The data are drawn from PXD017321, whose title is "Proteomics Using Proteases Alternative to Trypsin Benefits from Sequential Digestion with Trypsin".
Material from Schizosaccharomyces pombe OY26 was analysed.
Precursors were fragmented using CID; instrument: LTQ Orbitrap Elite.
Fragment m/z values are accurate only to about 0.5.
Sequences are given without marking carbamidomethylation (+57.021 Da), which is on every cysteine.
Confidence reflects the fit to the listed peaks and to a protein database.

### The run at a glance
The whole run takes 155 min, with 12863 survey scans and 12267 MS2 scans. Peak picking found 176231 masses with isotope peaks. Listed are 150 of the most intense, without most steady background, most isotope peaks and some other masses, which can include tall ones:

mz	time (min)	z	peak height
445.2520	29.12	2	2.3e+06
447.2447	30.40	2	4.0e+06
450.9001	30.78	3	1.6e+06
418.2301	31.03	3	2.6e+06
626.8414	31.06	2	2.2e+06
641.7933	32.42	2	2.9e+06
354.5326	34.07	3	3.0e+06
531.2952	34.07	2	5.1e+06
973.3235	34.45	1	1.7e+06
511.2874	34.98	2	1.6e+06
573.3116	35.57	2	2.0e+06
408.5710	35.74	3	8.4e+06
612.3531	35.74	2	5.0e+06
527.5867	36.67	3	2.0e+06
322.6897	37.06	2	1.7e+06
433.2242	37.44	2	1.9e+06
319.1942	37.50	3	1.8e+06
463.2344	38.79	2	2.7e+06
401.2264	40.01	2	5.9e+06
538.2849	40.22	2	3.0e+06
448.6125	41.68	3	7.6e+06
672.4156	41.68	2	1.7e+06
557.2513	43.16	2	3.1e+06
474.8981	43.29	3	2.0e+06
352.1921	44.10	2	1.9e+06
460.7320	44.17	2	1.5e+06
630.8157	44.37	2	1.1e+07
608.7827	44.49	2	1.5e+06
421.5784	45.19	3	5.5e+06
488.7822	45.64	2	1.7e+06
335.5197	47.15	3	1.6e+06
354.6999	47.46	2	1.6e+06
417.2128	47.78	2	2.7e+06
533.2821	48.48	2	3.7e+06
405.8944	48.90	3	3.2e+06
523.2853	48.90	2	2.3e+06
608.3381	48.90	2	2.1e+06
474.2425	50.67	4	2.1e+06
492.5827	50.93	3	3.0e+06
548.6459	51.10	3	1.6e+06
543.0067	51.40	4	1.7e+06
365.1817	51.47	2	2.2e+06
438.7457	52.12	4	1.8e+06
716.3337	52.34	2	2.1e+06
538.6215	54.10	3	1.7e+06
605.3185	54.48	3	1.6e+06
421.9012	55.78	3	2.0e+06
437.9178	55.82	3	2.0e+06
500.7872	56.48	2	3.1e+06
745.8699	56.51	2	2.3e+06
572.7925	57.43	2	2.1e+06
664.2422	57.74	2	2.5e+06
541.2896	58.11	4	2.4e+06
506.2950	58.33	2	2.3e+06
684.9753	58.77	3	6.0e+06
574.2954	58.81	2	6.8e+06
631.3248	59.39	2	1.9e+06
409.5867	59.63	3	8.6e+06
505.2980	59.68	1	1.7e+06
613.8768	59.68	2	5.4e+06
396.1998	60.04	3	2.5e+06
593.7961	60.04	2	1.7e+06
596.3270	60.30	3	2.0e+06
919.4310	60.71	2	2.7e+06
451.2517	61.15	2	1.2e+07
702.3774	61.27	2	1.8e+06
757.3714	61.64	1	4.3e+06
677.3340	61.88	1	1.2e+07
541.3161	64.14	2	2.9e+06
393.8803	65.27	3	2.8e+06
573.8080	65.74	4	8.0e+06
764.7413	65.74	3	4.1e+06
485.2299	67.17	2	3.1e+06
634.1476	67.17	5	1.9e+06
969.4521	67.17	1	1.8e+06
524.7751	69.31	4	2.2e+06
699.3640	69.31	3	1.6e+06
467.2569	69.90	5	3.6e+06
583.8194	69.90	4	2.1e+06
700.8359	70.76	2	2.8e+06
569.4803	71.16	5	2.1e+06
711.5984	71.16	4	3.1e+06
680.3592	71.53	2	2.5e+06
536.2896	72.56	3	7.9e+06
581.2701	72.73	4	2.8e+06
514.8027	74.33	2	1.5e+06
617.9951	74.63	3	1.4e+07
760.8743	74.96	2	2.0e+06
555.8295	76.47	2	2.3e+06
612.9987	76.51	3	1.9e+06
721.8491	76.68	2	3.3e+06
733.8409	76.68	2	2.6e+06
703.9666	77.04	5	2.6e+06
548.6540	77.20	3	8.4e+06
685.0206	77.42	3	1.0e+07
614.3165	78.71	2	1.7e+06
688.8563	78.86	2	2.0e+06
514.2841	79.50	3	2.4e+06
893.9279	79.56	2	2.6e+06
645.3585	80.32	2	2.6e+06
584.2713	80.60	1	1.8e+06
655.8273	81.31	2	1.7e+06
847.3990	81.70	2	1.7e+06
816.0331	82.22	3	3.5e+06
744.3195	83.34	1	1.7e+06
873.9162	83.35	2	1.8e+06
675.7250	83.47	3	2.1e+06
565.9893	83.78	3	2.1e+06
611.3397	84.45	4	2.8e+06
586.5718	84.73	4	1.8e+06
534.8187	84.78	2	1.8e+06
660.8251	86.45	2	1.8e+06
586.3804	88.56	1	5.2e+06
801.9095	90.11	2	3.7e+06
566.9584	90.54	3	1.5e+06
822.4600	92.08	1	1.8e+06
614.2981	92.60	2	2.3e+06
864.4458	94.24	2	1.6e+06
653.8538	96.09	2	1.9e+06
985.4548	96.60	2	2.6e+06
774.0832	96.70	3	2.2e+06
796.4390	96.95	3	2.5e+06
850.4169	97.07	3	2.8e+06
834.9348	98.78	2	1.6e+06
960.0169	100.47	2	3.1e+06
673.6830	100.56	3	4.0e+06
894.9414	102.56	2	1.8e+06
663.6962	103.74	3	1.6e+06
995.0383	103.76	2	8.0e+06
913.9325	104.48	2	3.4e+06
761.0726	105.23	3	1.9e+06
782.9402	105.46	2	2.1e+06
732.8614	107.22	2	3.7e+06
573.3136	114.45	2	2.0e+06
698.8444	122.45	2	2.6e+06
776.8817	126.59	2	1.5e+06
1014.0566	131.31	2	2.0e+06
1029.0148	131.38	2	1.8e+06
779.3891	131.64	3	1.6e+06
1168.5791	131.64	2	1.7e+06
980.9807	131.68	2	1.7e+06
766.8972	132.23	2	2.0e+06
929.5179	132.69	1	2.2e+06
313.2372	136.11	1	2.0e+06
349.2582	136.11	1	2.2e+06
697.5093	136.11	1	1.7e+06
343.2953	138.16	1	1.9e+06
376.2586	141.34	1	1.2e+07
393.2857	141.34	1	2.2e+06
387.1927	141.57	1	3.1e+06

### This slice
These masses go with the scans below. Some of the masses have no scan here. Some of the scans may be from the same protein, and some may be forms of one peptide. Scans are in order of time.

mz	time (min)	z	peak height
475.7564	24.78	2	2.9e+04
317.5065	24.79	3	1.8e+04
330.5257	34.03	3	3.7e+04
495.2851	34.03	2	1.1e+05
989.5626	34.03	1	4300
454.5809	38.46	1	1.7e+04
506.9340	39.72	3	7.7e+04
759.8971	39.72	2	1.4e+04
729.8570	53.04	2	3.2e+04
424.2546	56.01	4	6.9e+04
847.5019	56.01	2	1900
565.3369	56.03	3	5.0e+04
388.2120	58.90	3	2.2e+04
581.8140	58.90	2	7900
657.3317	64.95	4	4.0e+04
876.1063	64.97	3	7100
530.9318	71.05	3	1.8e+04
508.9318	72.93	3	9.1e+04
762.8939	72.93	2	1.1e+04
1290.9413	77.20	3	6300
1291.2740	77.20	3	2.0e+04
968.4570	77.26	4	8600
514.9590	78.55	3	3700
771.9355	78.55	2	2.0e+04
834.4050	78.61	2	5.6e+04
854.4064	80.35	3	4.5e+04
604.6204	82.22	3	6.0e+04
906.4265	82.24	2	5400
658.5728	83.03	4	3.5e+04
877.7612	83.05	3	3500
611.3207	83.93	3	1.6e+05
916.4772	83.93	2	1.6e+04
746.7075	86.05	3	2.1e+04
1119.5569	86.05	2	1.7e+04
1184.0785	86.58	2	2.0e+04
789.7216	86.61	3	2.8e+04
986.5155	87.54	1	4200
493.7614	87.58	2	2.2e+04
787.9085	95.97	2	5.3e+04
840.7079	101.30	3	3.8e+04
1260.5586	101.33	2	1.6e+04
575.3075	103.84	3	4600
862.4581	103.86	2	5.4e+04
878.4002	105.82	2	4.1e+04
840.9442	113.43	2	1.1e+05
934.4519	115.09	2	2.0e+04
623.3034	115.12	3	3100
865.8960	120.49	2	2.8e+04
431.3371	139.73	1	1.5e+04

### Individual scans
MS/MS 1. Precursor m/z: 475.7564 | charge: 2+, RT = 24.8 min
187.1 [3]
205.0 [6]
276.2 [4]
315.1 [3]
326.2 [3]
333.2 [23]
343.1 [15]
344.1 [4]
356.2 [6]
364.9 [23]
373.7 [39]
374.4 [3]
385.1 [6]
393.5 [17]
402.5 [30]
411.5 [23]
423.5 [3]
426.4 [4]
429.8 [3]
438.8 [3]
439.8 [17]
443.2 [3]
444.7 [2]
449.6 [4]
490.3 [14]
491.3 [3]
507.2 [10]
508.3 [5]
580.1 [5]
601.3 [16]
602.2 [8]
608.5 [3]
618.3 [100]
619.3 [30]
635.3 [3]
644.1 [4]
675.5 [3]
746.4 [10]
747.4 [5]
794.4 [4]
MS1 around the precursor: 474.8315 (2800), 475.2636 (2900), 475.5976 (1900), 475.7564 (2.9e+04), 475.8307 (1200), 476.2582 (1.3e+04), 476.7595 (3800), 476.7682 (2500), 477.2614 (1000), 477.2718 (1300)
Fragment matches:
mz,ion
205.0,y2+ +GE
333.2,y3+ +K
794.4,y7+
343.1,b3+ +RGE
490.3,b4+ +F
618.3,b5+ +K
746.4,b6+ +K
373.7,b6++
402.5,b7++ +G
187.1,y2-H2O+
443.2,y4-H2O+
326.2,b3-NH3+
601.3,b5-NH3+
491.3,b4+ 13C
602.2,b5-NH3+ 13C
619.3,b5+ 13C
747.4,b6+ 13C
Call: RGEFKKGE
Estimated confidence: 99%
Could also be: nothing close
Source protein: Dihydroxy-acid dehydratase, mitochondrial (SPAC17G8.06c, Q10318)

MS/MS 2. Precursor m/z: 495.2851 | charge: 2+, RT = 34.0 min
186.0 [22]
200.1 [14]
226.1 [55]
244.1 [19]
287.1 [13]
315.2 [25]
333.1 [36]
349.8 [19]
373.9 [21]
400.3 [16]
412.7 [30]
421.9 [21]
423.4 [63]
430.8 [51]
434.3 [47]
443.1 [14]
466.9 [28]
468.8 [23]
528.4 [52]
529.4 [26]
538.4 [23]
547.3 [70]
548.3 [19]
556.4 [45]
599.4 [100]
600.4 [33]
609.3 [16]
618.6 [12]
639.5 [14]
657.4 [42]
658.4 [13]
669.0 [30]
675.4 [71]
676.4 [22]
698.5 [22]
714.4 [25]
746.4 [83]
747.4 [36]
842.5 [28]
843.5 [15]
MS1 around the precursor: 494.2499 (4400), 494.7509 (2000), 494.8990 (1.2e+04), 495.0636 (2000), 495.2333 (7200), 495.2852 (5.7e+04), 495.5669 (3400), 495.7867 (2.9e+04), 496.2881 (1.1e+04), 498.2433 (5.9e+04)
Fragment matches:
mz,ion
333.1,y3+ +GKE
434.3,y4+ +T
547.3,y5+ +I
675.4,y6+ +K
746.4,y7+ +A
373.9,y7++
423.4,y8++ +V
466.9,y9++ +S
244.1,b3+ +GSV
315.2,b4+ +A
556.4,b6+ +KI
657.4,b7+ +T
714.4,b8+ +G
842.5,b9+ +K
421.9,b9++
226.1,b3-H2O+
538.4,b6-H2O+
639.5,b7-H2O+
287.1,a4+
548.3,y5+ 13C
676.4,y6+ 13C
747.4,y7+ 13C
843.5,b9+ 13C
Call: GSVAKITGKE
Estimated confidence: 99%
Could also be: nothing close
Source protein: Dihydroxy-acid dehydratase, mitochondrial (SPAC17G8.06c, Q10318)

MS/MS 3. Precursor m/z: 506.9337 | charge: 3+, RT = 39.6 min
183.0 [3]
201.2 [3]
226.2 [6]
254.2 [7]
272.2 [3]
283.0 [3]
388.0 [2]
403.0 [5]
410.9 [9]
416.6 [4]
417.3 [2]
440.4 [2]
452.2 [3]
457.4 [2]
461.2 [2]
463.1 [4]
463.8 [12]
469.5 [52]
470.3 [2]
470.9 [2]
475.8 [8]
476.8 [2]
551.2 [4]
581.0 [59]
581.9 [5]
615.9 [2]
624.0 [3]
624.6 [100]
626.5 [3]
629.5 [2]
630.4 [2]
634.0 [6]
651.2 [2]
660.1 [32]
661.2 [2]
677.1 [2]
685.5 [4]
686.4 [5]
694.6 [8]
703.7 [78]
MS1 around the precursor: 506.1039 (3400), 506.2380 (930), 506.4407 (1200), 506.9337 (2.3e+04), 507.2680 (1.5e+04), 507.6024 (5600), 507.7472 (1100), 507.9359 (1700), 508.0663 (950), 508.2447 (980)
Fragment matches:
mz,ion
581.0,y10++
624.6,y11++ +S
660.1,y12++ +A
703.7,y13++ +S
469.5,y13+++
201.2,b2+ +(ac)-AS
272.2,b3+ +A
686.4,b13++
694.6,y13-H2O++
254.2,b3-H2O+
410.9,y11-H2O+++ or y11-NH3+++
Call: (ac)-ASASPSSSRRLTKE
Estimated confidence: 90%
Could also be: nothing close
Source protein: Ubiquitin-conjugating enzyme E2 14 (ubc14, Q9UTN8)

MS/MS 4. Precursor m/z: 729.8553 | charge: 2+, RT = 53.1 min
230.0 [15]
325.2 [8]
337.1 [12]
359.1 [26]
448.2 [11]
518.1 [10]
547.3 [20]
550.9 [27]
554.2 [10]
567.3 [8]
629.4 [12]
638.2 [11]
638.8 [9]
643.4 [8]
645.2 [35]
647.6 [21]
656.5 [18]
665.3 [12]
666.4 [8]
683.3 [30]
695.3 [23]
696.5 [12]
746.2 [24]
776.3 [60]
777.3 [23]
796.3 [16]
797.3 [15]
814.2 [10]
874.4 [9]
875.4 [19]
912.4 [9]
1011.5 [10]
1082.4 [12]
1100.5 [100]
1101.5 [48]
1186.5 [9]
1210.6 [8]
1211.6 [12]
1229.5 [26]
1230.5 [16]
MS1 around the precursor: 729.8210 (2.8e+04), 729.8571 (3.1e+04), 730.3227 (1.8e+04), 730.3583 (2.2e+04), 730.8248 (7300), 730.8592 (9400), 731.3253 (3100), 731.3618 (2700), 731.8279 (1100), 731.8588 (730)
Fragment matches:
mz,ion
448.2,y4+
547.3,y5+ +V
776.3,y8+ +GGD
875.4,y9+ +V
1100.5,y11+ +PQ
550.9,y11++
1229.5,y12+ +E
230.0,b2+ +TQ
359.1,b3+ +E
683.3,b6+ +PQV
797.3,b8+ +GG
912.4,b9+ +D
1011.5,b10+ +V
1210.6,b12+ +KA
656.5,b13++ +T
645.2,y6-NH3+
1082.4,y11-H2O+
1211.6,y12-H2O+
665.3,b6-H2O+
777.3,y8+ 13C
1101.5,y11+ 13C
1230.5,y12+ 13C
Call: TQEPQVGGDVKATE
Estimated confidence: 99%
Could also be: nothing close
Source protein: Protein app1 (app1, Q9P7E8)

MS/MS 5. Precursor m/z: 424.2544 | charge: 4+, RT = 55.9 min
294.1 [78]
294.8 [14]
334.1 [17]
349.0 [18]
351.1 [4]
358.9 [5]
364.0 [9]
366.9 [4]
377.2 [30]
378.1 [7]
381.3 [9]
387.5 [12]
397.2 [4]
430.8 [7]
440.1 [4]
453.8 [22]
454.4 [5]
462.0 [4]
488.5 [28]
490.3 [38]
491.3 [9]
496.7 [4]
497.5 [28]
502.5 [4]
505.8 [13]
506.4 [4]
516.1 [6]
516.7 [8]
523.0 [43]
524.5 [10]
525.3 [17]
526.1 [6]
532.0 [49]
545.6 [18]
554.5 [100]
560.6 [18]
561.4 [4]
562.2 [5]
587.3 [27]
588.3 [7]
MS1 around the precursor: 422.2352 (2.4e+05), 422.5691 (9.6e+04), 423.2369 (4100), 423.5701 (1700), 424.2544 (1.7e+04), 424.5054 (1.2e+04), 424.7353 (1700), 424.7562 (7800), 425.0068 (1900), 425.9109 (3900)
Fragment matches:
mz,ion
377.2,y3+ +KTE
490.3,y4+ +I
587.3,y5+ +P
294.1,y5++
349.0,b6++
397.2,b7++ +P
453.8,b8++ +L
497.5,b9++ +S
554.5,b10++ +N
488.5,b9-H2O++
378.1,y3+ 13C
491.3,y4+ 13C
588.3,y5+ 13C
Call: GQKIIRPLSNPIKTE
Estimated confidence: 99%
Could also be: nothing close
Source protein: Dihydroxy-acid dehydratase, mitochondrial (SPAC17G8.06c, Q10318)

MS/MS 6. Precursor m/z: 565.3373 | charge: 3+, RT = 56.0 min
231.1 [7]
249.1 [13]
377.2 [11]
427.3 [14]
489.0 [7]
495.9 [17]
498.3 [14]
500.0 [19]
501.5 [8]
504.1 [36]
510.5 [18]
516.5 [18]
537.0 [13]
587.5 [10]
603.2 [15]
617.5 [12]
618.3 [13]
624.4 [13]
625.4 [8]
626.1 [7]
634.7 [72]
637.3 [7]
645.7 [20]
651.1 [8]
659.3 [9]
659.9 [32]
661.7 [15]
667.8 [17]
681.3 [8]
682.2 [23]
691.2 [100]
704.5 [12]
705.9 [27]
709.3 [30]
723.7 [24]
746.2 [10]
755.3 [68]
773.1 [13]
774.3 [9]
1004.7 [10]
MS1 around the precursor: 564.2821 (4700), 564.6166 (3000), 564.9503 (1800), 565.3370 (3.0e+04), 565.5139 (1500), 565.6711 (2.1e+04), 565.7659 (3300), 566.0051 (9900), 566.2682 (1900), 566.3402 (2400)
Fragment matches:
mz,ion
249.1,y2+ +TE
377.2,y3+ +K
587.5,y5+ +PI
500.0,y9++
634.7,y11++ +IR
691.2,y12++ +I
755.3,y13++ +K
504.1,y13+++
427.3,b4+
603.2,b11++
659.9,b12++ +I
723.7,b13++ +K
516.5,b14+++ +T
231.1,y2-H2O+
746.2,y13-H2O++
Call: GQKIIRPLSNPIKTE
Estimated confidence: 99%
Could also be: nothing close
Source protein: Dihydroxy-acid dehydratase, mitochondrial (SPAC17G8.06c, Q10318)

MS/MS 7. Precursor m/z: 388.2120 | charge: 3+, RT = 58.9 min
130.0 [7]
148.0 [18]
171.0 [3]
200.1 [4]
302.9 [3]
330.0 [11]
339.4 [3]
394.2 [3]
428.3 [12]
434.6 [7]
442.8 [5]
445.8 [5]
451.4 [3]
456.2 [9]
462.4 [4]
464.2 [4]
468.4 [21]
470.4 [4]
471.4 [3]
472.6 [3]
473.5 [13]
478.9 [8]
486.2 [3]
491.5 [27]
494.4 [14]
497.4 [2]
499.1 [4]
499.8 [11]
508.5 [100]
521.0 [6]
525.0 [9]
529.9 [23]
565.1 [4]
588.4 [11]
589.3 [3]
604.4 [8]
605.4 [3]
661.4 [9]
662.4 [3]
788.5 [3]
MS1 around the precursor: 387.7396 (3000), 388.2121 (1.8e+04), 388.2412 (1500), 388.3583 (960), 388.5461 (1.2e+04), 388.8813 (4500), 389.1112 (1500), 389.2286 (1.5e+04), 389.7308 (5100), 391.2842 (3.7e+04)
Fragment matches:
mz,ion
148.0,y1+ +E
468.4,y8++
525.0,y9++ +L
588.4,b5+
508.5,b9++
130.0,y1-H2O+
200.1,a2+
589.3,b5+ 13C
Call: NLRGFKDLAE
Estimated confidence: 95%
Could also be: nothing close
Source protein: Dihydroxy-acid dehydratase, mitochondrial (SPAC17G8.06c, Q10318)

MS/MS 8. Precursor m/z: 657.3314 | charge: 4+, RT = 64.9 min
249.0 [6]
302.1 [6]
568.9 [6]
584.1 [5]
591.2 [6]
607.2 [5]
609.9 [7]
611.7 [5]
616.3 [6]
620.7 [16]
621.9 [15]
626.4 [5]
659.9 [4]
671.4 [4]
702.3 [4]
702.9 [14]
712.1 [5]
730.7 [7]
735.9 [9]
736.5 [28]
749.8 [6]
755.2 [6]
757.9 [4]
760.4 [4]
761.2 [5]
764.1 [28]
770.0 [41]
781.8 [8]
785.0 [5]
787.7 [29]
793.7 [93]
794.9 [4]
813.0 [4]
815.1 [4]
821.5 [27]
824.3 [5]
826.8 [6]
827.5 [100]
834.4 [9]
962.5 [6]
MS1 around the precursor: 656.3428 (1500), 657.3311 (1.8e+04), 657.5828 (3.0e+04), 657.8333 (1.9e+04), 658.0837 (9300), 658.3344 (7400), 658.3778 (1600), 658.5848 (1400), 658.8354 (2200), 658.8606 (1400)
Fragment matches:
mz,ion
249.0,y2+ +TE
671.4,b5+
834.4,b6+ +Y
962.5,b7+ +K
712.1,b11++
770.0,b19+++
793.7,b20+++ +A
827.5,b21+++ +T
302.1,y3-H2O+
Call: SQRLWYKTCQAVIARDQTTATE
Estimated confidence: 98%
Could also be: nothing close
Source protein: Oxysterol-binding protein homolog C23B6.01c (SPCC23B6.01c, Q9UUA1)

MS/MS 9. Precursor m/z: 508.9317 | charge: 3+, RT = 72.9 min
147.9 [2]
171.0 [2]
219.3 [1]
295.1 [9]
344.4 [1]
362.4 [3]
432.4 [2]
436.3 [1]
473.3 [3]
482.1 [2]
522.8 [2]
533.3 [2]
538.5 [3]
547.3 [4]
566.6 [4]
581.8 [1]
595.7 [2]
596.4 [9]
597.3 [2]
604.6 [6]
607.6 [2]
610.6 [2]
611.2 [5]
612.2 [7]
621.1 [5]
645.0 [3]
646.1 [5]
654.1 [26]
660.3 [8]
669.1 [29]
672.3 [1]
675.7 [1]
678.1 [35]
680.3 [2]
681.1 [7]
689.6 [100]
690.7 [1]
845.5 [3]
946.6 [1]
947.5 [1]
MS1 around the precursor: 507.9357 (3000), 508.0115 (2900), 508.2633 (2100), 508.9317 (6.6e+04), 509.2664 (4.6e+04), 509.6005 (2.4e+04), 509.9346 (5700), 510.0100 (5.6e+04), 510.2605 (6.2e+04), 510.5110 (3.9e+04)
Fragment matches:
mz,ion
147.9,y1+ +E
547.3,y10++
621.1,y11++ +F
678.1,y12++ +N
171.0,b2+ +GL
473.3,b9++
596.4,b11++ +VF
654.1,b12++ +D
689.6,b13++ +A
538.5,y10-H2O++
669.1,y12-H2O++
645.0,b12-H2O++
Call: GLNFTGKARVFDAE
Estimated confidence: 99%
Could also be: nothing close
Source protein: Dihydroxy-acid dehydratase, mitochondrial (SPAC17G8.06c, Q10318)

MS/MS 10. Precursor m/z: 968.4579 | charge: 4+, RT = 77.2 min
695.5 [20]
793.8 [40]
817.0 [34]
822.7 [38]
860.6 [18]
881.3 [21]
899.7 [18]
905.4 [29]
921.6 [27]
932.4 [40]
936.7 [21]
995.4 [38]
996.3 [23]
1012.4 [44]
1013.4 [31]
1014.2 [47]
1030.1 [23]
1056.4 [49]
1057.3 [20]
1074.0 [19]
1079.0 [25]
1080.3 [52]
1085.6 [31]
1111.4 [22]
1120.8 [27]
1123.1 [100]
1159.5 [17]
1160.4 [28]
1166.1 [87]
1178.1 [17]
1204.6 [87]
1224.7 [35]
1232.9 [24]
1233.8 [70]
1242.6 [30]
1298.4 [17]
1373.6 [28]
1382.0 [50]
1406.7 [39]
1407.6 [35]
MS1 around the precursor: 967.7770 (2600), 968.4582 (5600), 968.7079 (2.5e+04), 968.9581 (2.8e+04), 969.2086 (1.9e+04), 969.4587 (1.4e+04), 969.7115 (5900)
Fragment matches:
mz,ion
1111.4,y9+
793.8,y13++
1120.8,y21++
1232.9,y23++ +PQ
822.7,y23+++
1382.0,y26++ +PAE
921.6,y26+++
1030.1,y29+++ +NNP
1012.4,b10+
1406.7,b14+
1242.6,b26++
1080.3,b32+++
695.5,b7-H2O+
881.3,b9-NH3+
1056.4,y19++ or b31+++
1013.4,b10+ 13C
1407.6,b14+ 13C
Call: ITGPNETANNPPAEPQAGGPGKSVKAIYDYQAQEDNE
Estimated confidence: 90%
Could also be: nothing close
Source protein: Protein app1 (app1, Q9P7E8)

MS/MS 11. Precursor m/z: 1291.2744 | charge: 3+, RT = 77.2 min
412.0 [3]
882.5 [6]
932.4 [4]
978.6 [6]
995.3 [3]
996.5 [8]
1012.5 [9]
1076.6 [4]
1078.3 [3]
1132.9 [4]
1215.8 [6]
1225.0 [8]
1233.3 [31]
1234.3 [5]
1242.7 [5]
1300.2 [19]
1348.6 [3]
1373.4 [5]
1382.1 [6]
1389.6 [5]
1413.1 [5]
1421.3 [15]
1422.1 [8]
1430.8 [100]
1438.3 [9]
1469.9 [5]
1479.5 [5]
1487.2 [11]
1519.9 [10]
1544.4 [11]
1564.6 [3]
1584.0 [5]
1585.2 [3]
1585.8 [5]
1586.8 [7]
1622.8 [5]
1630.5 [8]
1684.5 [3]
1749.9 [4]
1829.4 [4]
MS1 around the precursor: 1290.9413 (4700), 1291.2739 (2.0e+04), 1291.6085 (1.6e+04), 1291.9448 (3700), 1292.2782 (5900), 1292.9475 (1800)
Fragment matches:
mz,ion
996.5,y8+
1586.8,y13+
1233.3,y23++
1487.2,y28++
1544.4,y29++ +N
1630.5,y31++ +TA
1012.5,b10+
1242.7,b26++
1438.3,b29++ +IYD
1519.9,b30++ +Y
1584.0,b31++ +Q
1225.0,y23-NH3++
1421.3,y27-H2O++
1389.6,b14-NH3+
Call: ITGPNETANNPPAEPQAGGPGKSVKAIYDYQAQEDNE via the M+1 peak
Estimated confidence: 85%
Could also be: nothing close
Source protein: Protein app1 (app1, Q9P7E8)

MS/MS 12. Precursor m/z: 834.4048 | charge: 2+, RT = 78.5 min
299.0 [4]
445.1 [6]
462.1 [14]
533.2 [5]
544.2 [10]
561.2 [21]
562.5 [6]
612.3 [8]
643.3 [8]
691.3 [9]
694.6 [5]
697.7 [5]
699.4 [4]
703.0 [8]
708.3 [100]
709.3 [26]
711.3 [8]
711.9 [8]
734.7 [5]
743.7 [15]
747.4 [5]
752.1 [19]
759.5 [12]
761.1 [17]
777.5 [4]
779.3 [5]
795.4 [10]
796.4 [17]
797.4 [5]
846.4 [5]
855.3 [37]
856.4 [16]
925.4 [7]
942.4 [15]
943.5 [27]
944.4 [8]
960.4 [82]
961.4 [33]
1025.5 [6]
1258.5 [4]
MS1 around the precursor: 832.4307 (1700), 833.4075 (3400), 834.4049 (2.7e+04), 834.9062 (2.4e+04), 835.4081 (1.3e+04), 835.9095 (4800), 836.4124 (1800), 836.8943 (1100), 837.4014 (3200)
Fragment matches:
mz,ion
708.3,y6+
855.3,y7+ +F
1025.5,y9+ +GL
777.5,y14++
643.3,b6+
960.4,b9+ +GLF
1258.5,b12+ +PSN
711.3,b13++ +Y
761.1,b14++ +V
691.3,y6-NH3+
795.4,b8-H2O+
796.4,b8-NH3+
942.4,b9-H2O+
943.5,b9-NH3+
709.3,y6+ 13C
797.4,b8-NH3+ 13C
856.4,y7+ 13C
944.4,b9-NH3+ 13C
961.4,b9+ 13C
Call: NSKGQQGLFPSNYVE
Estimated confidence: 99%
Could also be: nothing close
Source protein: Protein app1 (app1, Q9P7E8)

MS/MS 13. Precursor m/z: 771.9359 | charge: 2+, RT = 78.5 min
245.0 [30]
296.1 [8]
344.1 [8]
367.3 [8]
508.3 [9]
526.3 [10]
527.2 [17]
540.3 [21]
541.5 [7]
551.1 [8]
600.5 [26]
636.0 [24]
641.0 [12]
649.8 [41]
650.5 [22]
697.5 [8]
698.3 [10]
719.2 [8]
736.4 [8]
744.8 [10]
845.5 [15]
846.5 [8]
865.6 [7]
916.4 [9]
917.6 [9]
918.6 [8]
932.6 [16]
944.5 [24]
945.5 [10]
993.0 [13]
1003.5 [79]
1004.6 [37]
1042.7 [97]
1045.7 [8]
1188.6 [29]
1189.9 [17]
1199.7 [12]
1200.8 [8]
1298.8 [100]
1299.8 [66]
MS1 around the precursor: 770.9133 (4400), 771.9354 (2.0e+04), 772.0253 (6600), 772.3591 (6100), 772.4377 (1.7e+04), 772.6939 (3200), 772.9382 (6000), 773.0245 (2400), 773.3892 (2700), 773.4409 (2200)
Fragment matches:
mz,ion
245.0,y2+ +PE
344.1,y3+ +V
540.3,y5+ +PV
1188.6,y11+
736.4,b7+
1003.5,b10+ +PAV
551.1,b11++ +P
1199.7,b12+ +V
600.5,b12++
1298.8,b13+ +V
649.8,b13++
541.5,y5+ 13C
1004.6,b10+ 13C
1200.8,b12+ 13C
1299.8,b13+ 13C
Call: APSVPQRPAVPVVPE
Estimated confidence: 98%
Could also be: nothing close
Source protein: Protein app1 (app1, Q9P7E8)

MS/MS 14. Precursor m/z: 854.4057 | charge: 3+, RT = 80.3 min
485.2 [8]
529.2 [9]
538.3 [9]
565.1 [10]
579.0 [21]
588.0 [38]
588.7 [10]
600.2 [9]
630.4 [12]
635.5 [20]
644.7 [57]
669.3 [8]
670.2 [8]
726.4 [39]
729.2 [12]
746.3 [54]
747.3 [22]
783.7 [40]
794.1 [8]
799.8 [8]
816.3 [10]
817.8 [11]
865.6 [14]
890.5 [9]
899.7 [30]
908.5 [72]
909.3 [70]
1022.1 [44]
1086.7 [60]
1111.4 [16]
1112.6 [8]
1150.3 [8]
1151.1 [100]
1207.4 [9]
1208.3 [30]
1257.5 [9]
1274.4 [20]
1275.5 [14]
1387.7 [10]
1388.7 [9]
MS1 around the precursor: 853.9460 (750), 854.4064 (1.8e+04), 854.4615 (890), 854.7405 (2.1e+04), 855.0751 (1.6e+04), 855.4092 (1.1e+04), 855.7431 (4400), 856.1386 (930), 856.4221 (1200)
Fragment matches:
mz,ion
746.3,y6+
1111.4,y9+ +DYS
1274.4,y10+ +Y
1387.7,y11+ +I
565.1,b5+
538.3,b10++
588.0,b11++ +V
644.7,b12++ +I
726.4,b13++ +Y
783.7,b14++ +D
908.5,b16++ +YS
1207.4,b21++
729.2,y6-NH3+
816.3,y7-NH3+
1257.5,y10-NH3+
579.0,b11-H2O++
635.5,b12-H2O++
899.7,b16-H2O++
747.3,y6+ 13C
1112.6,y9+ 13C
1275.5,y10+ 13C
1388.7,y11+ 13C
Call: HTQPTKTPAIVIYDYSPEEENE
Estimated confidence: 90%
Could also be: nothing close
Source protein: Protein app1 (app1, Q9P7E8)

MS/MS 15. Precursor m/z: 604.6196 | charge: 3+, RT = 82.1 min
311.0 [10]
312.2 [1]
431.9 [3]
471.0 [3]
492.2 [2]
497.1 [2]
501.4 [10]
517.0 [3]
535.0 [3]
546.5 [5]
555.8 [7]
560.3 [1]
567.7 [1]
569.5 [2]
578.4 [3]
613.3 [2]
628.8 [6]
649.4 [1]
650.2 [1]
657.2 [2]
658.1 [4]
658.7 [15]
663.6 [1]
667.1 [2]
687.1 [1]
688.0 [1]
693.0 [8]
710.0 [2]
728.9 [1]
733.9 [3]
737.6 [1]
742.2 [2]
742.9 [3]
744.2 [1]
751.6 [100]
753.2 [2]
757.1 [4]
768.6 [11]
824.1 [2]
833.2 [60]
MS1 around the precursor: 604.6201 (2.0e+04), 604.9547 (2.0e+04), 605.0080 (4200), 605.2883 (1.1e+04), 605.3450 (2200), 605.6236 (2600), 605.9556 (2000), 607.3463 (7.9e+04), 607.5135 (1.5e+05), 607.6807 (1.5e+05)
Fragment matches:
mz,ion
311.0,y2+ +YE
535.0,b10++
578.4,b11++ +S
658.7,b12++ +C
751.6,b13++ +W
501.4,b13+++
833.2,b14++ +Y
Call: DMKKPQVGIASCWYE
Estimated confidence: 90%
Could also be: nothing close
Source protein: Dihydroxy-acid dehydratase, mitochondrial (SPAC17G8.06c, Q10318)

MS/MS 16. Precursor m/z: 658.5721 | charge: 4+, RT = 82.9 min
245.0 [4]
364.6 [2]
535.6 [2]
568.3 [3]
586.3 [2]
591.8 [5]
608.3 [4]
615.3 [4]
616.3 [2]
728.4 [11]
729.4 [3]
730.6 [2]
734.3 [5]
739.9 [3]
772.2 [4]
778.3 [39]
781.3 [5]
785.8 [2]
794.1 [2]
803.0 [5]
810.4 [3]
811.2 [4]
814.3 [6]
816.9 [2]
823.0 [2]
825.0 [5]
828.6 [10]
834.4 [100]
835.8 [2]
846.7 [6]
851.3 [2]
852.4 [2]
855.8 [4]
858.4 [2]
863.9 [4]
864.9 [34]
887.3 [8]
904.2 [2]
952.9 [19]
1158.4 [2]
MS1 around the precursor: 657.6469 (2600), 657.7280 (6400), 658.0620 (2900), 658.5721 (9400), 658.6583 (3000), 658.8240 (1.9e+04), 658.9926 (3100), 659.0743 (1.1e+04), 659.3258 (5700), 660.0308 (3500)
Fragment matches:
mz,ion
846.7,y15++
952.9,y17++ +PD
615.3,b5+
728.4,b6+ +L
364.6,b6++
778.3,b20+++
834.4,b22+++ +PA
616.3,b5+ 13C
729.4,b6+ 13C
Call: YHDAQLPDPNTLSKLHEEQDPAL
Estimated confidence: 90%
Could also be: nothing close
Source protein: Oxysterol-binding protein homolog C23B6.01c (SPCC23B6.01c, Q9UUA1)

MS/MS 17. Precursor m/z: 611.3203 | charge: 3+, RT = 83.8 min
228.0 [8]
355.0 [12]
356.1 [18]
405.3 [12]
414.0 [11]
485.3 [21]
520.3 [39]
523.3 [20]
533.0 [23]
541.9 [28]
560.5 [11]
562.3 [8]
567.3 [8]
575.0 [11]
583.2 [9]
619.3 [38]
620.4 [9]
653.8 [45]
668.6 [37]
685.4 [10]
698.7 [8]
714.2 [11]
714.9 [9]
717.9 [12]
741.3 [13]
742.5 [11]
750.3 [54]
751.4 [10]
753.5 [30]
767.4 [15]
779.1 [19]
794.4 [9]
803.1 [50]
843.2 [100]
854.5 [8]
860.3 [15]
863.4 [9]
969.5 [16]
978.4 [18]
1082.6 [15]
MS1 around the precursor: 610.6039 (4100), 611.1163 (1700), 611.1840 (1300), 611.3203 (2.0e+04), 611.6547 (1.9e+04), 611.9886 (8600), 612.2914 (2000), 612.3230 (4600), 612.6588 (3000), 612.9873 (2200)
Fragment matches:
mz,ion
405.3,y3+ +EKE
520.3,y4+ +D
619.3,y5+ +V
750.3,y6+ +M
863.4,y7+ +L
978.4,y8+ +D
653.8,y11++ +NTL
717.9,y12++ +K
767.4,y13++ +V
803.1,y14++ +A
860.3,y15++ +N
228.0,b2+ +IN
741.3,b7+
854.5,b8+ +L
969.5,b9+ +D
485.3,b9++
1082.6,b10+ +L
541.9,b10++
714.2,b13++ +MVD
779.1,b14++ +E
843.2,b15++ +K
562.3,b15+++
533.0,b10-H2O++
620.4,y5+ 13C
751.4,y6+ 13C
Call: INAVKNTLDLMVDEKE
Estimated confidence: 99%
Could also be: nothing close
Source protein: Dihydroxy-acid dehydratase, mitochondrial (SPAC17G8.06c, Q10318)

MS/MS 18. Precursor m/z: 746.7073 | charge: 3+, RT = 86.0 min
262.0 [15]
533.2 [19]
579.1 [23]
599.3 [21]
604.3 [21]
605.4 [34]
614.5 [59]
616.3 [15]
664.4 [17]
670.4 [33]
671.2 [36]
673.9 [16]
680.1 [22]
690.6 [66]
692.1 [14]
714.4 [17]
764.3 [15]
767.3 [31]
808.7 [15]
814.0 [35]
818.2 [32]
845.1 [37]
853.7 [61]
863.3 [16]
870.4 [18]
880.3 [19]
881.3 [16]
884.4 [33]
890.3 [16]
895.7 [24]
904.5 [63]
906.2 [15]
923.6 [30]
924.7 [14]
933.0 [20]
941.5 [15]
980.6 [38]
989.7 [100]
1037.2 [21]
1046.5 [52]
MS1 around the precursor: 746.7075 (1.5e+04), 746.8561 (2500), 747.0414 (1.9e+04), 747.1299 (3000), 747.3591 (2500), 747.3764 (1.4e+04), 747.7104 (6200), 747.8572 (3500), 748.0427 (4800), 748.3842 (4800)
Fragment matches:
mz,ion
262.0,y2+ +NE
533.2,y5+ +TGL
604.3,y6+ +A
767.3,y7+ +Y
880.3,y8+ +L
870.4,b9+
941.5,b10+ +A
579.1,b12++ +SQ
614.5,b13++ +A
680.1,b14++ +M
818.2,b16++ +LY
853.7,b17++ +A
605.4,b13-H2O++
1037.2,b21-H2O++
923.6,b19-H2O++ or b10-H2O+
Call: TITGPKSQGASQAMLYATGLNE
Estimated confidence: 90%
Could also be: nothing close
Source protein: Dihydroxy-acid dehydratase, mitochondrial (SPAC17G8.06c, Q10318)

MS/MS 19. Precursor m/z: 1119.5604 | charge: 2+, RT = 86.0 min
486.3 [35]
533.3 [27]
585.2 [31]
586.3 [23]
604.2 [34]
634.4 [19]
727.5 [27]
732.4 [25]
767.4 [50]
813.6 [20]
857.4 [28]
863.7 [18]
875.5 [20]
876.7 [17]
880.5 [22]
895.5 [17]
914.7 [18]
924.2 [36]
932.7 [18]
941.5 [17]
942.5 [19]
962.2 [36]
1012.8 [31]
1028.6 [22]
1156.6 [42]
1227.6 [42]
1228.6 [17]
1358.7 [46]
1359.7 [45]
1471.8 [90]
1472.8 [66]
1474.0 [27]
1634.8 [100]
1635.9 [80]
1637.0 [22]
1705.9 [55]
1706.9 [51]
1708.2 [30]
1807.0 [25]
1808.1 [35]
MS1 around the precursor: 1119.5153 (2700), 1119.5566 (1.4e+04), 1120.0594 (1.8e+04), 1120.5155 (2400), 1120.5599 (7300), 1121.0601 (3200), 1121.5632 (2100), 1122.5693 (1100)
Same neutral mass as scan 18, at another charge and at about the same time. Shared peaks include scan 18's b10+, y5+, y6+, y7+ and y8+.
Fragment matches:
mz,ion
533.3,y5+
604.2,y6+ +A
767.4,y7+ +Y
880.5,y8+ +L
962.2,y19++
1012.8,y20++ +T
813.6,b8+
941.5,b10+ +GA
1028.6,b11+ +S
1156.6,b12+ +Q
1227.6,b13+ +A
1358.7,b14+ +M
1471.8,b15+ +L
1634.8,b16+ +Y
1705.9,b17+ +A
1807.0,b18+ +T
932.7,b19++ +G
727.5,b15-H2O++
1228.6,b13+ 13C
1359.7,b14+ 13C
1472.8,b15+ 13C
1635.9,b16+ 13C
1706.9,b17+ 13C
Call: TITGPKSQGASQAMLYATGLNE
Estimated confidence: 99%
Could also be: nothing close
Source protein: Dihydroxy-acid dehydratase, mitochondrial (SPAC17G8.06c, Q10318)

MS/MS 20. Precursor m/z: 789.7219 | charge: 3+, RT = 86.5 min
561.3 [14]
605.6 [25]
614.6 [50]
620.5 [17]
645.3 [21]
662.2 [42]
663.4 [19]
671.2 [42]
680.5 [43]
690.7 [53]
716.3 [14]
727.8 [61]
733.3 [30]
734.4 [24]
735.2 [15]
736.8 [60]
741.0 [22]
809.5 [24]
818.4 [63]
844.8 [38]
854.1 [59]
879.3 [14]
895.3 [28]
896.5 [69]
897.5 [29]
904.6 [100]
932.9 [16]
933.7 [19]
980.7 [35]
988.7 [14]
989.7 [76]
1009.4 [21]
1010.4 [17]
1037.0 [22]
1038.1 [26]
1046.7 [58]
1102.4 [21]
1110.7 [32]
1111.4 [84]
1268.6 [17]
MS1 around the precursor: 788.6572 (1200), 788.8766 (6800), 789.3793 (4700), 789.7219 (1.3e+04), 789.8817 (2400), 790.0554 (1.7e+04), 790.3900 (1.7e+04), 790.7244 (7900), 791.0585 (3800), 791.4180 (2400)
Compared with scan 19, this peptide measures about 129.04 Da heavier. Shared peaks include scan 19's b19++. Moved by the same mass: scan 19's y5+ to 662.2 (y6+ here), y6+ to 733.3 (y7+ here), y7+ to 896.5 (y8+ here), y8+ to 1009.4 (y9+ here).
Fragment matches:
mz,ion
561.3,y5+
662.2,y6+ +T
733.3,y7+ +A
896.5,y8+ +Y
1009.4,y9+ +L
614.6,b13++
736.8,b15++ +ML
818.4,b16++ +Y
932.9,b19++ +ATG
1110.7,b22++ +LNE
645.3,y6-NH3+
716.3,y7-NH3+
879.3,y8-NH3+
1037.0,b21-H2O++
663.4,y6+ 13C
897.5,y8+ 13C
1010.4,y9+ 13C
Call: TITGPKSQGASQAMLYATGLNEE
Estimated confidence: 90%
Could also be: nothing close
Source protein: Dihydroxy-acid dehydratase, mitochondrial (SPAC17G8.06c, Q10318)

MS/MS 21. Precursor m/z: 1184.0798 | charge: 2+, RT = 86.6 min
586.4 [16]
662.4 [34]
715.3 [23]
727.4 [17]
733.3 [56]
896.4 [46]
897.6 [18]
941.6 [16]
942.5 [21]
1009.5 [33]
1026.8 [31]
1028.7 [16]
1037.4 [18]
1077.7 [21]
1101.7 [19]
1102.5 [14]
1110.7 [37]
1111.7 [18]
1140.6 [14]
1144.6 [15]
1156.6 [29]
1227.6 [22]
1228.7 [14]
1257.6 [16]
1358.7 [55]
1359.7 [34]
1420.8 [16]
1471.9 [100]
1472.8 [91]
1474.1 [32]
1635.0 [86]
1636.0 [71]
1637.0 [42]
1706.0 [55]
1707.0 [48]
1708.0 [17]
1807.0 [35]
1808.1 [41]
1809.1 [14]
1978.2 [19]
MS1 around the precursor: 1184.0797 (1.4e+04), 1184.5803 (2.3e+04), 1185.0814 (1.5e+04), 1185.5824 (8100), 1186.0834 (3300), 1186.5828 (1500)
The same neutral mass as scan 20, in a different charge state and at about the same time. Recurring here: scan 20's b22++, y6+, y7+, y8+ and y9+.
Fragment matches:
mz,ion
662.4,y6+
733.3,y7+ +A
896.4,y8+ +Y
1009.5,y9+ +L
1140.6,y10+ +M
1026.8,y20++
941.6,b10+
1028.7,b11+ +S
1156.6,b12+ +Q
1227.6,b13+ +A
1358.7,b14+ +M
1471.9,b15+ +L
1635.0,b16+ +Y
1706.0,b17+ +A
1807.0,b18+ +T
1110.7,b22++
715.3,y7-H2O+
1101.7,b22-H2O++
897.6,y8+ 13C
1228.7,b13+ 13C
1359.7,b14+ 13C
1472.8,b15+ 13C
1636.0,b16+ 13C
1707.0,b17+ 13C
1808.1,b18+ 13C
Call: TITGPKSQGASQAMLYATGLNEE
Estimated confidence: 99%
Could also be: nothing close
Source protein: Dihydroxy-acid dehydratase, mitochondrial (SPAC17G8.06c, Q10318)

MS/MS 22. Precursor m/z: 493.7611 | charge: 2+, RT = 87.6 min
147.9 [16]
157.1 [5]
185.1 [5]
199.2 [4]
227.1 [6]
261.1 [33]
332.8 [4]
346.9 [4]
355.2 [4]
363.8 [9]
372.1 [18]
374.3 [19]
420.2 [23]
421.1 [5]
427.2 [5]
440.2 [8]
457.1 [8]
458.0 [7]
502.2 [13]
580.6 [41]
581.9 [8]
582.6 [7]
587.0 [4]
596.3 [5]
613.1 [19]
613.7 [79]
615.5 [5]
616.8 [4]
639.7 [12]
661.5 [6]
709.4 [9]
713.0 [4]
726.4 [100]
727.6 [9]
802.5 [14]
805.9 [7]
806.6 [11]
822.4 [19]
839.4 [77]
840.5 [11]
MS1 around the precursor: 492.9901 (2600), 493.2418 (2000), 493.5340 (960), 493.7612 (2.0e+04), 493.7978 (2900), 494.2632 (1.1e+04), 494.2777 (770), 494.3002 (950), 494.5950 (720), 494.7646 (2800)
Fragment matches:
mz,ion
147.9,y1+ +E
261.1,y2+ +L
374.3,y3+ +I
502.2,y4+ +Q
372.1,b3+ +NEQ
613.1,b5+ +IQ
726.4,b6+ +I
839.4,b7+ +L
227.1,b2-NH3+
355.2,b3-NH3+
596.3,b5-NH3+
822.4,b7-NH3+
457.1,a4+
840.5,b7+ 13C
Call: NEQIQILE
Estimated confidence: 99%
Could also be: nothing close
Source protein: Protein app1 (app1, Q9P7E8)

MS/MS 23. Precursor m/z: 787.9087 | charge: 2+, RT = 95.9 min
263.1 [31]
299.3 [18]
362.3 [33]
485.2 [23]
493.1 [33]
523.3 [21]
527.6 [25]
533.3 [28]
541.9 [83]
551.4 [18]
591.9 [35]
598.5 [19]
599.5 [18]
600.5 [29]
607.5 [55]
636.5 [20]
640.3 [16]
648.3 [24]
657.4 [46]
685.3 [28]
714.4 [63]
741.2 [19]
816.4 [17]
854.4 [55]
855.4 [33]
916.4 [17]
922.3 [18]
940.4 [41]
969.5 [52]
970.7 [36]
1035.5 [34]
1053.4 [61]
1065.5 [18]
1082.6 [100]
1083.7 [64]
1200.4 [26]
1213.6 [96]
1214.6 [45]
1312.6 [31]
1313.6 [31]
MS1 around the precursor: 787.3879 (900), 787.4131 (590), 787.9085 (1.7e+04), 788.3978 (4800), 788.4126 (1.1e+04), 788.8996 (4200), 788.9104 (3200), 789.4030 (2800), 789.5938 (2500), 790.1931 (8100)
Relative to scan 17, the neutral mass is about 257.14 Da lighter. Shared peaks include scan 17's b7+, b8+, b9+, b9++, b10+, b10++ and b13++. Moved by the same mass: scan 17's y4+ to 263.1 (y2+ here), y6+ to 493.1 (y4+ here).
Fragment matches:
mz,ion
263.1,y2+ +DE
493.1,y4+ +MV
299.3,b3+ +INA
640.3,b6+ +VKN
741.2,b7+ +T
854.4,b8+ +L
969.5,b9+ +D
485.2,b9++
1082.6,b10+ +L
541.9,b10++
1213.6,b11+ +M
607.5,b11++
1312.6,b12+ +V
714.4,b13++ +D
1065.5,b10-NH3+
855.4,b8+ 13C
1083.7,b10+ 13C
1214.6,b11+ 13C
1313.6,b12+ 13C
Call: INAVKNTLDLMVDE
Estimated confidence: 99%
Could also be: nothing close
Source protein: Dihydroxy-acid dehydratase, mitochondrial (SPAC17G8.06c, Q10318)

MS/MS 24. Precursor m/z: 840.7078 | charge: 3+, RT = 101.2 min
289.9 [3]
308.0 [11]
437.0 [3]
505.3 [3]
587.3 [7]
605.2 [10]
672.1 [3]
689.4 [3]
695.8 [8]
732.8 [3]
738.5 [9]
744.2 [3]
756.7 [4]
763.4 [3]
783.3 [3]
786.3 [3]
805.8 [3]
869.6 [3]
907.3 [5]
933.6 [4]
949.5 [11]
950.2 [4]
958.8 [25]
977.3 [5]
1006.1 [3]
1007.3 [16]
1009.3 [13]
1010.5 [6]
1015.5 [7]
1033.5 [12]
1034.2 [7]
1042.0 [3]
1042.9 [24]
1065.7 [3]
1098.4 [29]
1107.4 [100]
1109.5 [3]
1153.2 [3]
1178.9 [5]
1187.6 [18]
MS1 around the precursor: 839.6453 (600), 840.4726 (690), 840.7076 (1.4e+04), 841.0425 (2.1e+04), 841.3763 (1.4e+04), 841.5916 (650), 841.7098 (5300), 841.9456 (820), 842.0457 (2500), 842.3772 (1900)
Fragment matches:
mz,ion
308.0,y2+ +CE
437.0,y3+ +E
783.3,y6+ +KFA
1009.3,y8+ +PE
505.3,y8++
1153.2,y10+ +GS
958.8,y18++
1065.7,y20++ +TL
605.2,b6+
869.6,b18++
1007.3,b20++ +KF
1042.9,b21++ +A
1107.4,b22++ +E
289.9,y2-H2O+
949.5,y18-H2O++
587.3,b6-H2O+
1033.5,b21-H2O++
1098.4,b22-NH3++ or b22-H2O++
Call: AMGMTLPGSSSYLAGSPEKFAECE
Estimated confidence: 90%
Could also be: nothing close
Source protein: Dihydroxy-acid dehydratase, mitochondrial (SPAC17G8.06c, Q10318)

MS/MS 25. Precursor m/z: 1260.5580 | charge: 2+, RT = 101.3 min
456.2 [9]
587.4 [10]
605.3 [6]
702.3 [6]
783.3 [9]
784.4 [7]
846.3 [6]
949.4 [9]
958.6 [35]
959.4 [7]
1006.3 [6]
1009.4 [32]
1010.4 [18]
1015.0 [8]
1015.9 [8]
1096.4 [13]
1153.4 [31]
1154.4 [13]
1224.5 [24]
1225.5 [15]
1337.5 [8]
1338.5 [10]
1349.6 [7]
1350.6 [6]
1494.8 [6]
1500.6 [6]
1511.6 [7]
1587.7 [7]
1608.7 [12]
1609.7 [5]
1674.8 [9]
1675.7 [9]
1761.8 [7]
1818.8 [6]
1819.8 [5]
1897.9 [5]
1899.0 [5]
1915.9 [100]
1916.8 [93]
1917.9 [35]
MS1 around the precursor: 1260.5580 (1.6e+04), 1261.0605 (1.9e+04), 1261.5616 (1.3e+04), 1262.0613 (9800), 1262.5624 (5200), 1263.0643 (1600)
The same neutral mass as scan 24, in a different charge state and at about the same time. Recurring here: scan 24's b6+, y6+, y8+, y10+ and y18++.
Fragment matches:
mz,ion
783.3,y6+
1009.4,y8+ +PE
1096.4,y9+ +S
1153.4,y10+ +G
1224.5,y11+ +A
1337.5,y12+ +L
1500.6,y13+ +Y
1587.7,y14+ +S
1674.8,y15+ +S
1761.8,y16+ +S
1818.8,y17+ +G
1915.9,y18+ +P
958.6,y18++
1015.0,y19++ +L
605.3,b6+
702.3,b7+ +P
846.3,b9+ +GS
1511.6,b16+
1608.7,b17+ +P
1897.9,y18-H2O+
949.4,y18-H2O++
587.4,b6-H2O+
1349.6,b14-H2O+
1010.4,y8+ 13C
1154.4,y10+ 13C
1225.5,y11+ 13C
1350.6,b14-H2O+ 13C
1609.7,b17+ 13C
1675.7,y15+ 13C
1819.8,y17+ 13C
1899.0,y18-H2O+ 13C
1916.8,y18+ 13C
Call: AMGMTLPGSSSYLAGSPEKFAECE
Estimated confidence: 99%
Could also be: nothing close
Source protein: Dihydroxy-acid dehydratase, mitochondrial (SPAC17G8.06c, Q10318)

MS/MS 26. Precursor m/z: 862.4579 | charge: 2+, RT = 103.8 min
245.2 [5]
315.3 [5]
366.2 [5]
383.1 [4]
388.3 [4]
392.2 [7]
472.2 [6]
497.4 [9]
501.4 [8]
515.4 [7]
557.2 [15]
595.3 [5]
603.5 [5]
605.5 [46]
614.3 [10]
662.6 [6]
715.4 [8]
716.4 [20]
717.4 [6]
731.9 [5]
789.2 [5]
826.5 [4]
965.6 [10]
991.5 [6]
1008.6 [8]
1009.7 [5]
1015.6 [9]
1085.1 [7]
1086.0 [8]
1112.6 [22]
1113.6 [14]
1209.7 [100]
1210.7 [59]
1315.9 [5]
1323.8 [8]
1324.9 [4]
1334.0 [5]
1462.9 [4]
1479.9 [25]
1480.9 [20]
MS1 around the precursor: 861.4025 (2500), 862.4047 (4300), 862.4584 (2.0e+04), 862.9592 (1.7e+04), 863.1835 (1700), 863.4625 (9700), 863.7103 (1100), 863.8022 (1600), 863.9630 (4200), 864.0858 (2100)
Fragment matches:
mz,ion
245.2,y2+ +PE
392.2,y3+ +F
716.4,y6+ +PKV
1015.6,y9+ +PAM
1112.6,y10+ +P
557.2,y10++
1209.7,y11+ +P
605.5,y11++
1323.8,y12+ +N
662.6,y12++
515.4,b5+
1008.6,b10+
1479.9,b14+
789.2,b15++ +P
383.1,b4-H2O+
497.4,b5-H2O+
595.3,b6-NH3+
991.5,b10-NH3+
1315.9,b13-NH3+
1462.9,b14-NH3+
717.4,y6+ 13C
1009.7,b10+ 13C
1113.6,y10+ 13C
1210.7,y11+ 13C
1324.9,y12+ 13C
1480.9,b14+ 13C
Call: SLSLNPPPAMPKVFPE
Estimated confidence: 99%
Could also be: nothing close
Source protein: Protein app1 (app1, Q9P7E8)

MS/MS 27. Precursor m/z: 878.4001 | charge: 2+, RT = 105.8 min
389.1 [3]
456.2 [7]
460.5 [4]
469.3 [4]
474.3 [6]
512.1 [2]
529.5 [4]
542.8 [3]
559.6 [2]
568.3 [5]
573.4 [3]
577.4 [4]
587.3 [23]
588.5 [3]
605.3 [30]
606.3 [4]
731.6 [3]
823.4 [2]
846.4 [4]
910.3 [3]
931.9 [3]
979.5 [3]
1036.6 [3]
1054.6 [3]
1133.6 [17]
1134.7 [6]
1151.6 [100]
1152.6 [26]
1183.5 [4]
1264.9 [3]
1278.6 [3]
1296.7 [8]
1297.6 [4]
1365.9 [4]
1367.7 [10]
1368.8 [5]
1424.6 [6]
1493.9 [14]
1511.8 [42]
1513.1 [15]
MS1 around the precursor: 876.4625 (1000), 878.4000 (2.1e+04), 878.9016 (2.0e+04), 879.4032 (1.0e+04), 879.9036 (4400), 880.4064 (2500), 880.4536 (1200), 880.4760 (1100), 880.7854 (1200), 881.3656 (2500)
Compared with scan 25, the neutral mass is about 764.32 Da lighter. The peaks in common include that scan's b6+, b9+ and b16+. Moved by the same mass: that scan's y10+ to 389.1 (y4+ here), y12+ to 573.4 (y6+ here), y14+ to 823.4 (y8+ here), y15+ to 910.3 (y9+ here), y17+ to 1054.6 (y11+ here).
Fragment matches:
mz,ion
389.1,y4+
573.4,y6+ +LA
823.4,y8+ +SY
910.3,y9+ +S
1054.6,y11+ +GS
1151.6,y12+ +P
605.3,b6+
846.4,b9+ +PGS
1183.5,b12+ +SSY
1296.7,b13+ +L
1367.7,b14+ +A
1424.6,b15+ +G
1511.8,b16+ +S
979.5,y10-H2O+
1036.6,y11-H2O+
1133.6,y12-H2O+
474.3,b5-H2O+
587.3,b6-H2O+
1278.6,b13-H2O+
1493.9,b16-H2O+
577.4,a6+
731.6,a8+
588.5,b6-H2O+ 13C
606.3,b6+ 13C
1134.7,y12-H2O+ 13C
1152.6,y12+ 13C
1297.6,b13+ 13C
1368.8,b14+ 13C
Call: AMGMTLPGSSSYLAGSPE
Estimated confidence: 99%
Could also be: nothing close
Source protein: Dihydroxy-acid dehydratase, mitochondrial (SPAC17G8.06c, Q10318)

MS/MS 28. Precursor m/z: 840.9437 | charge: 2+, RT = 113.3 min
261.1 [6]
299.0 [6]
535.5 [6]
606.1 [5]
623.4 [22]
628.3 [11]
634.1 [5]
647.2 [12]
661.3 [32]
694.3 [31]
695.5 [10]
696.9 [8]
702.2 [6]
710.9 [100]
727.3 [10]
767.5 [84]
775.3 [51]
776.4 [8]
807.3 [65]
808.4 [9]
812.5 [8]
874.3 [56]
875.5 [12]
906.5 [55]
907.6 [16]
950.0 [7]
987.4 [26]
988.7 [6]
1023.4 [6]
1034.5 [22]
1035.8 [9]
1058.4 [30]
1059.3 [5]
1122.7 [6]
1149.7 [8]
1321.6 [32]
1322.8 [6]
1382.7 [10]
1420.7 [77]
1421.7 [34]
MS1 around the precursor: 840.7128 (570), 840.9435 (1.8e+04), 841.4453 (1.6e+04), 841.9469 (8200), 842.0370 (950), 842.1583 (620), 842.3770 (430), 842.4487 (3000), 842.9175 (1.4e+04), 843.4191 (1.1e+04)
Fragment matches:
mz,ion
261.1,y2+ +IE
647.2,y6+
775.3,y7+ +Q
874.3,y8+ +V
987.4,y9+ +L
1058.4,y10+ +A
1382.7,y14+
299.0,b3+ +AQV
623.4,b7+
694.3,b8+ +A
807.3,b9+ +L
906.5,b10+ +V
1034.5,b11+ +Q
1149.7,b12+ +D
1321.6,b14+ +GD
1420.7,b15+ +V
695.5,b8+ 13C
776.4,y7+ 13C
808.4,b9+ 13C
907.6,b10+ 13C
1059.3,y10+ 13C
1322.8,b14+ 13C
1421.7,b15+ 13C
Call: AQVGGPIALVQDGDVIE
Estimated confidence: 99%
Could also be: nothing close
Source protein: Dihydroxy-acid dehydratase, mitochondrial (SPAC17G8.06c, Q10318)

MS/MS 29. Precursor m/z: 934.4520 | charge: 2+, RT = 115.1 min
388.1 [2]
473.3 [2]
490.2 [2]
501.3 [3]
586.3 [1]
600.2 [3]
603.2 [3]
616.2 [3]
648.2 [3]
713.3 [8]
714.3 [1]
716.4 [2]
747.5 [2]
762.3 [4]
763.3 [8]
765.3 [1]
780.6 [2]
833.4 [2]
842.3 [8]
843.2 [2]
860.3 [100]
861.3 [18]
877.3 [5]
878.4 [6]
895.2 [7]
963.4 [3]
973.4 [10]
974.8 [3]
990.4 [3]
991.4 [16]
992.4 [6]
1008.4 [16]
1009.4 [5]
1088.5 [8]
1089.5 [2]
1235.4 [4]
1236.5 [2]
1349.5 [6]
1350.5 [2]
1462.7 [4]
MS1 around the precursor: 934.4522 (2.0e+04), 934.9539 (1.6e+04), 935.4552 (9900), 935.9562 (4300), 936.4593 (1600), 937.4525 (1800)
Fragment matches:
mz,ion
648.2,y6+
860.3,y8+ +PN(deam)
973.4,y9+ +I
1088.5,y10+ +D
1235.4,y11+ +F
1349.5,y12+ +N
1462.7,y13+ +L
895.2,b7+
1008.4,b8+ +I
842.3,y8-H2O+
388.1,b3-H2O+
501.3,b4-H2O+
616.2,b5-NH3+
762.3,b6-H2O+
877.3,b7-H2O+
878.4,b7-NH3+
990.4,b8-H2O+
991.4,b8-NH3+
861.3,y8+ 13C
992.4,b8-NH3+ 13C
1009.4,b8+ 13C
1089.5,y10+ 13C
1236.5,y11+ 13C
1350.5,y12+ 13C
Call: EYILNFDIPN(deam)GKSDLE
Estimated confidence: 95%
Could also be: nothing close
Source protein: Oxysterol-binding protein homolog C23B6.01c (SPCC23B6.01c, Q9UUA1)

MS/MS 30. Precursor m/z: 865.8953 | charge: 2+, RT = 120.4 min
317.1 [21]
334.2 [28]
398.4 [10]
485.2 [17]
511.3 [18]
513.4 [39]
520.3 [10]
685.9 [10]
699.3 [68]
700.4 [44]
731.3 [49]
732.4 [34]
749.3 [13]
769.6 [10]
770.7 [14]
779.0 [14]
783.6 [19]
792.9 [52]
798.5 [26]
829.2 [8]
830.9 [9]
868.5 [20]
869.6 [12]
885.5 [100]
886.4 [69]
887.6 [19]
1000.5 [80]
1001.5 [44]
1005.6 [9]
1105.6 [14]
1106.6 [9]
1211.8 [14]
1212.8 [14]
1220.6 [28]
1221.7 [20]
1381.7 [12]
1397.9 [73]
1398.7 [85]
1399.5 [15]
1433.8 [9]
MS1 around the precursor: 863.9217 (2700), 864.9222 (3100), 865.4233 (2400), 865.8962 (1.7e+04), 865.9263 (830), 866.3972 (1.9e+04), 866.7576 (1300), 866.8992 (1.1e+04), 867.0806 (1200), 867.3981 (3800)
Fragment matches:
mz,ion
334.2,y2+ +WE
520.3,y3+ +W
731.3,y5+ +PN
1220.6,y9+
1433.8,y11+ +NV
511.3,b5+
885.5,b8+ +DCV
1000.5,b9+ +D
868.5,b8-NH3+
869.6,b8-NH3+ 13C
886.4,b8+ 13C
1001.5,b9+ 13C
1221.7,y9+ 13C
Call: IIANVDCVDPNWWE
Estimated confidence: 99%
Could also be: nothing close
Source protein: Protein app1 (app1, Q9P7E8)

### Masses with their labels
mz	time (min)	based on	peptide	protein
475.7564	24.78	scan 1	RGEFKKGE	SPAC17G8.06c
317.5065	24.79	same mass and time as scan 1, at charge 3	RGEFKKGE	SPAC17G8.06c
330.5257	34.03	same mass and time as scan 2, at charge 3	GSVAKITGKE	SPAC17G8.06c
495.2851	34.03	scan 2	GSVAKITGKE	SPAC17G8.06c
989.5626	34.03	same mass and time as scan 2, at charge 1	GSVAKITGKE	SPAC17G8.06c
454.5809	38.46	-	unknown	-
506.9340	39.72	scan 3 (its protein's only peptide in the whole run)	(ac)-ASASPSSSRRLTKE	ubc14 (rests on one peptide)
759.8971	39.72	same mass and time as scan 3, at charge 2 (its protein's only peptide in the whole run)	(ac)-ASASPSSSRRLTKE	ubc14 (rests on one peptide)
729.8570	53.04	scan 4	TQEPQVGGDVKATE	app1
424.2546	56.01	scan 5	GQKIIRPLSNPIKTE	SPAC17G8.06c
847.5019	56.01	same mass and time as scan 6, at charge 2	GQKIIRPLSNPIKTE	SPAC17G8.06c
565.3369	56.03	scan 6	GQKIIRPLSNPIKTE	SPAC17G8.06c
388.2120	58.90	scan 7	NLRGFKDLAE	SPAC17G8.06c
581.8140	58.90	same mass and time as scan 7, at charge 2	NLRGFKDLAE	SPAC17G8.06c
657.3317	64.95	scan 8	SQRLWYKTCQAVIARDQTTATE	SPCC23B6.01c
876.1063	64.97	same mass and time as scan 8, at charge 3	SQRLWYKTCQAVIARDQTTATE	SPCC23B6.01c
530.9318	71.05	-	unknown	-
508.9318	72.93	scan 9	GLNFTGKARVFDAE	SPAC17G8.06c
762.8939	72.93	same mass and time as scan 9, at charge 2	GLNFTGKARVFDAE	SPAC17G8.06c
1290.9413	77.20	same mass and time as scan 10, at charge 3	ITGPNETANNPPAEPQAGGPGKSVKAIYDYQAQEDNE	app1
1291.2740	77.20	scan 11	ITGPNETANNPPAEPQAGGPGKSVKAIYDYQAQEDNE via the M+1 peak	app1
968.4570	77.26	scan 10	ITGPNETANNPPAEPQAGGPGKSVKAIYDYQAQEDNE	app1
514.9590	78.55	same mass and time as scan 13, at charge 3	APSVPQRPAVPVVPE	app1
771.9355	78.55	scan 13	APSVPQRPAVPVVPE	app1
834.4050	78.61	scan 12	NSKGQQGLFPSNYVE	app1
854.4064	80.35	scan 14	HTQPTKTPAIVIYDYSPEEENE	app1
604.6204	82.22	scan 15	DMKKPQVGIASCWYE	SPAC17G8.06c
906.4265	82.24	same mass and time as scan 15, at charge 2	DMKKPQVGIASCWYE	SPAC17G8.06c
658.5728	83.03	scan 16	YHDAQLPDPNTLSKLHEEQDPAL	SPCC23B6.01c
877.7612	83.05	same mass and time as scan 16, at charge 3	YHDAQLPDPNTLSKLHEEQDPAL	SPCC23B6.01c
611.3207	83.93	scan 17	INAVKNTLDLMVDEKE	SPAC17G8.06c
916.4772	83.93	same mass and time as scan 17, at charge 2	INAVKNTLDLMVDEKE	SPAC17G8.06c
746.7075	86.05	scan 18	TITGPKSQGASQAMLYATGLNE	SPAC17G8.06c
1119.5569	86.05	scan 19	TITGPKSQGASQAMLYATGLNE	SPAC17G8.06c
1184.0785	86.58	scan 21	TITGPKSQGASQAMLYATGLNEE	SPAC17G8.06c
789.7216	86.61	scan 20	TITGPKSQGASQAMLYATGLNEE	SPAC17G8.06c
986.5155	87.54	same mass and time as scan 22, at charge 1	NEQIQILE	app1
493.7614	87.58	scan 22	NEQIQILE	app1
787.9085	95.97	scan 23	INAVKNTLDLMVDE	SPAC17G8.06c
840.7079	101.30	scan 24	AMGMTLPGSSSYLAGSPEKFAECE	SPAC17G8.06c
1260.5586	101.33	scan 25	AMGMTLPGSSSYLAGSPEKFAECE	SPAC17G8.06c
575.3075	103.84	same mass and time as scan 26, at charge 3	SLSLNPPPAMPKVFPE	app1
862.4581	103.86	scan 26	SLSLNPPPAMPKVFPE	app1
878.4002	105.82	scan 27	AMGMTLPGSSSYLAGSPE	SPAC17G8.06c
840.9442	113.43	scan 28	AQVGGPIALVQDGDVIE	SPAC17G8.06c
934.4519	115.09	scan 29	EYILNFDIPN(deam)GKSDLE	SPCC23B6.01c
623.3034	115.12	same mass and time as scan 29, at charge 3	EYILNFDIPN(deam)GKSDLE	SPCC23B6.01c
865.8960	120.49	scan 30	IIANVDCVDPNWWE	app1
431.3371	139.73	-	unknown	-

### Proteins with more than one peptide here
- Scans 1, 2, 5, 6, 7, 9, 15, 17, 18, 19, 20, 21, 23, 24, 25, 27 and 28: 13 peptides of Dihydroxy-acid dehydratase, mitochondrial (SPAC17G8.06c, Q10318). These scans cover residues 43-80, 247-270, 389-413, 427-450, 459-466 and 526-558 of its 598 residues.
- Scans 4, 10, 11, 12, 13, 14, 22, 26 and 30: 8 peptides of Protein app1 (app1, Q9P7E8). These scans cover residues 479-494, 556-570, 708-743, 749-756, 767-818 and 826-839 of its 857 residues.
- Scans 8, 16 and 29: 3 peptides of Oxysterol-binding protein homolog C23B6.01c (SPCC23B6.01c, Q9UUA1). These scans cover residues 304-325, 360-375 and 457-479 of its 479 residues.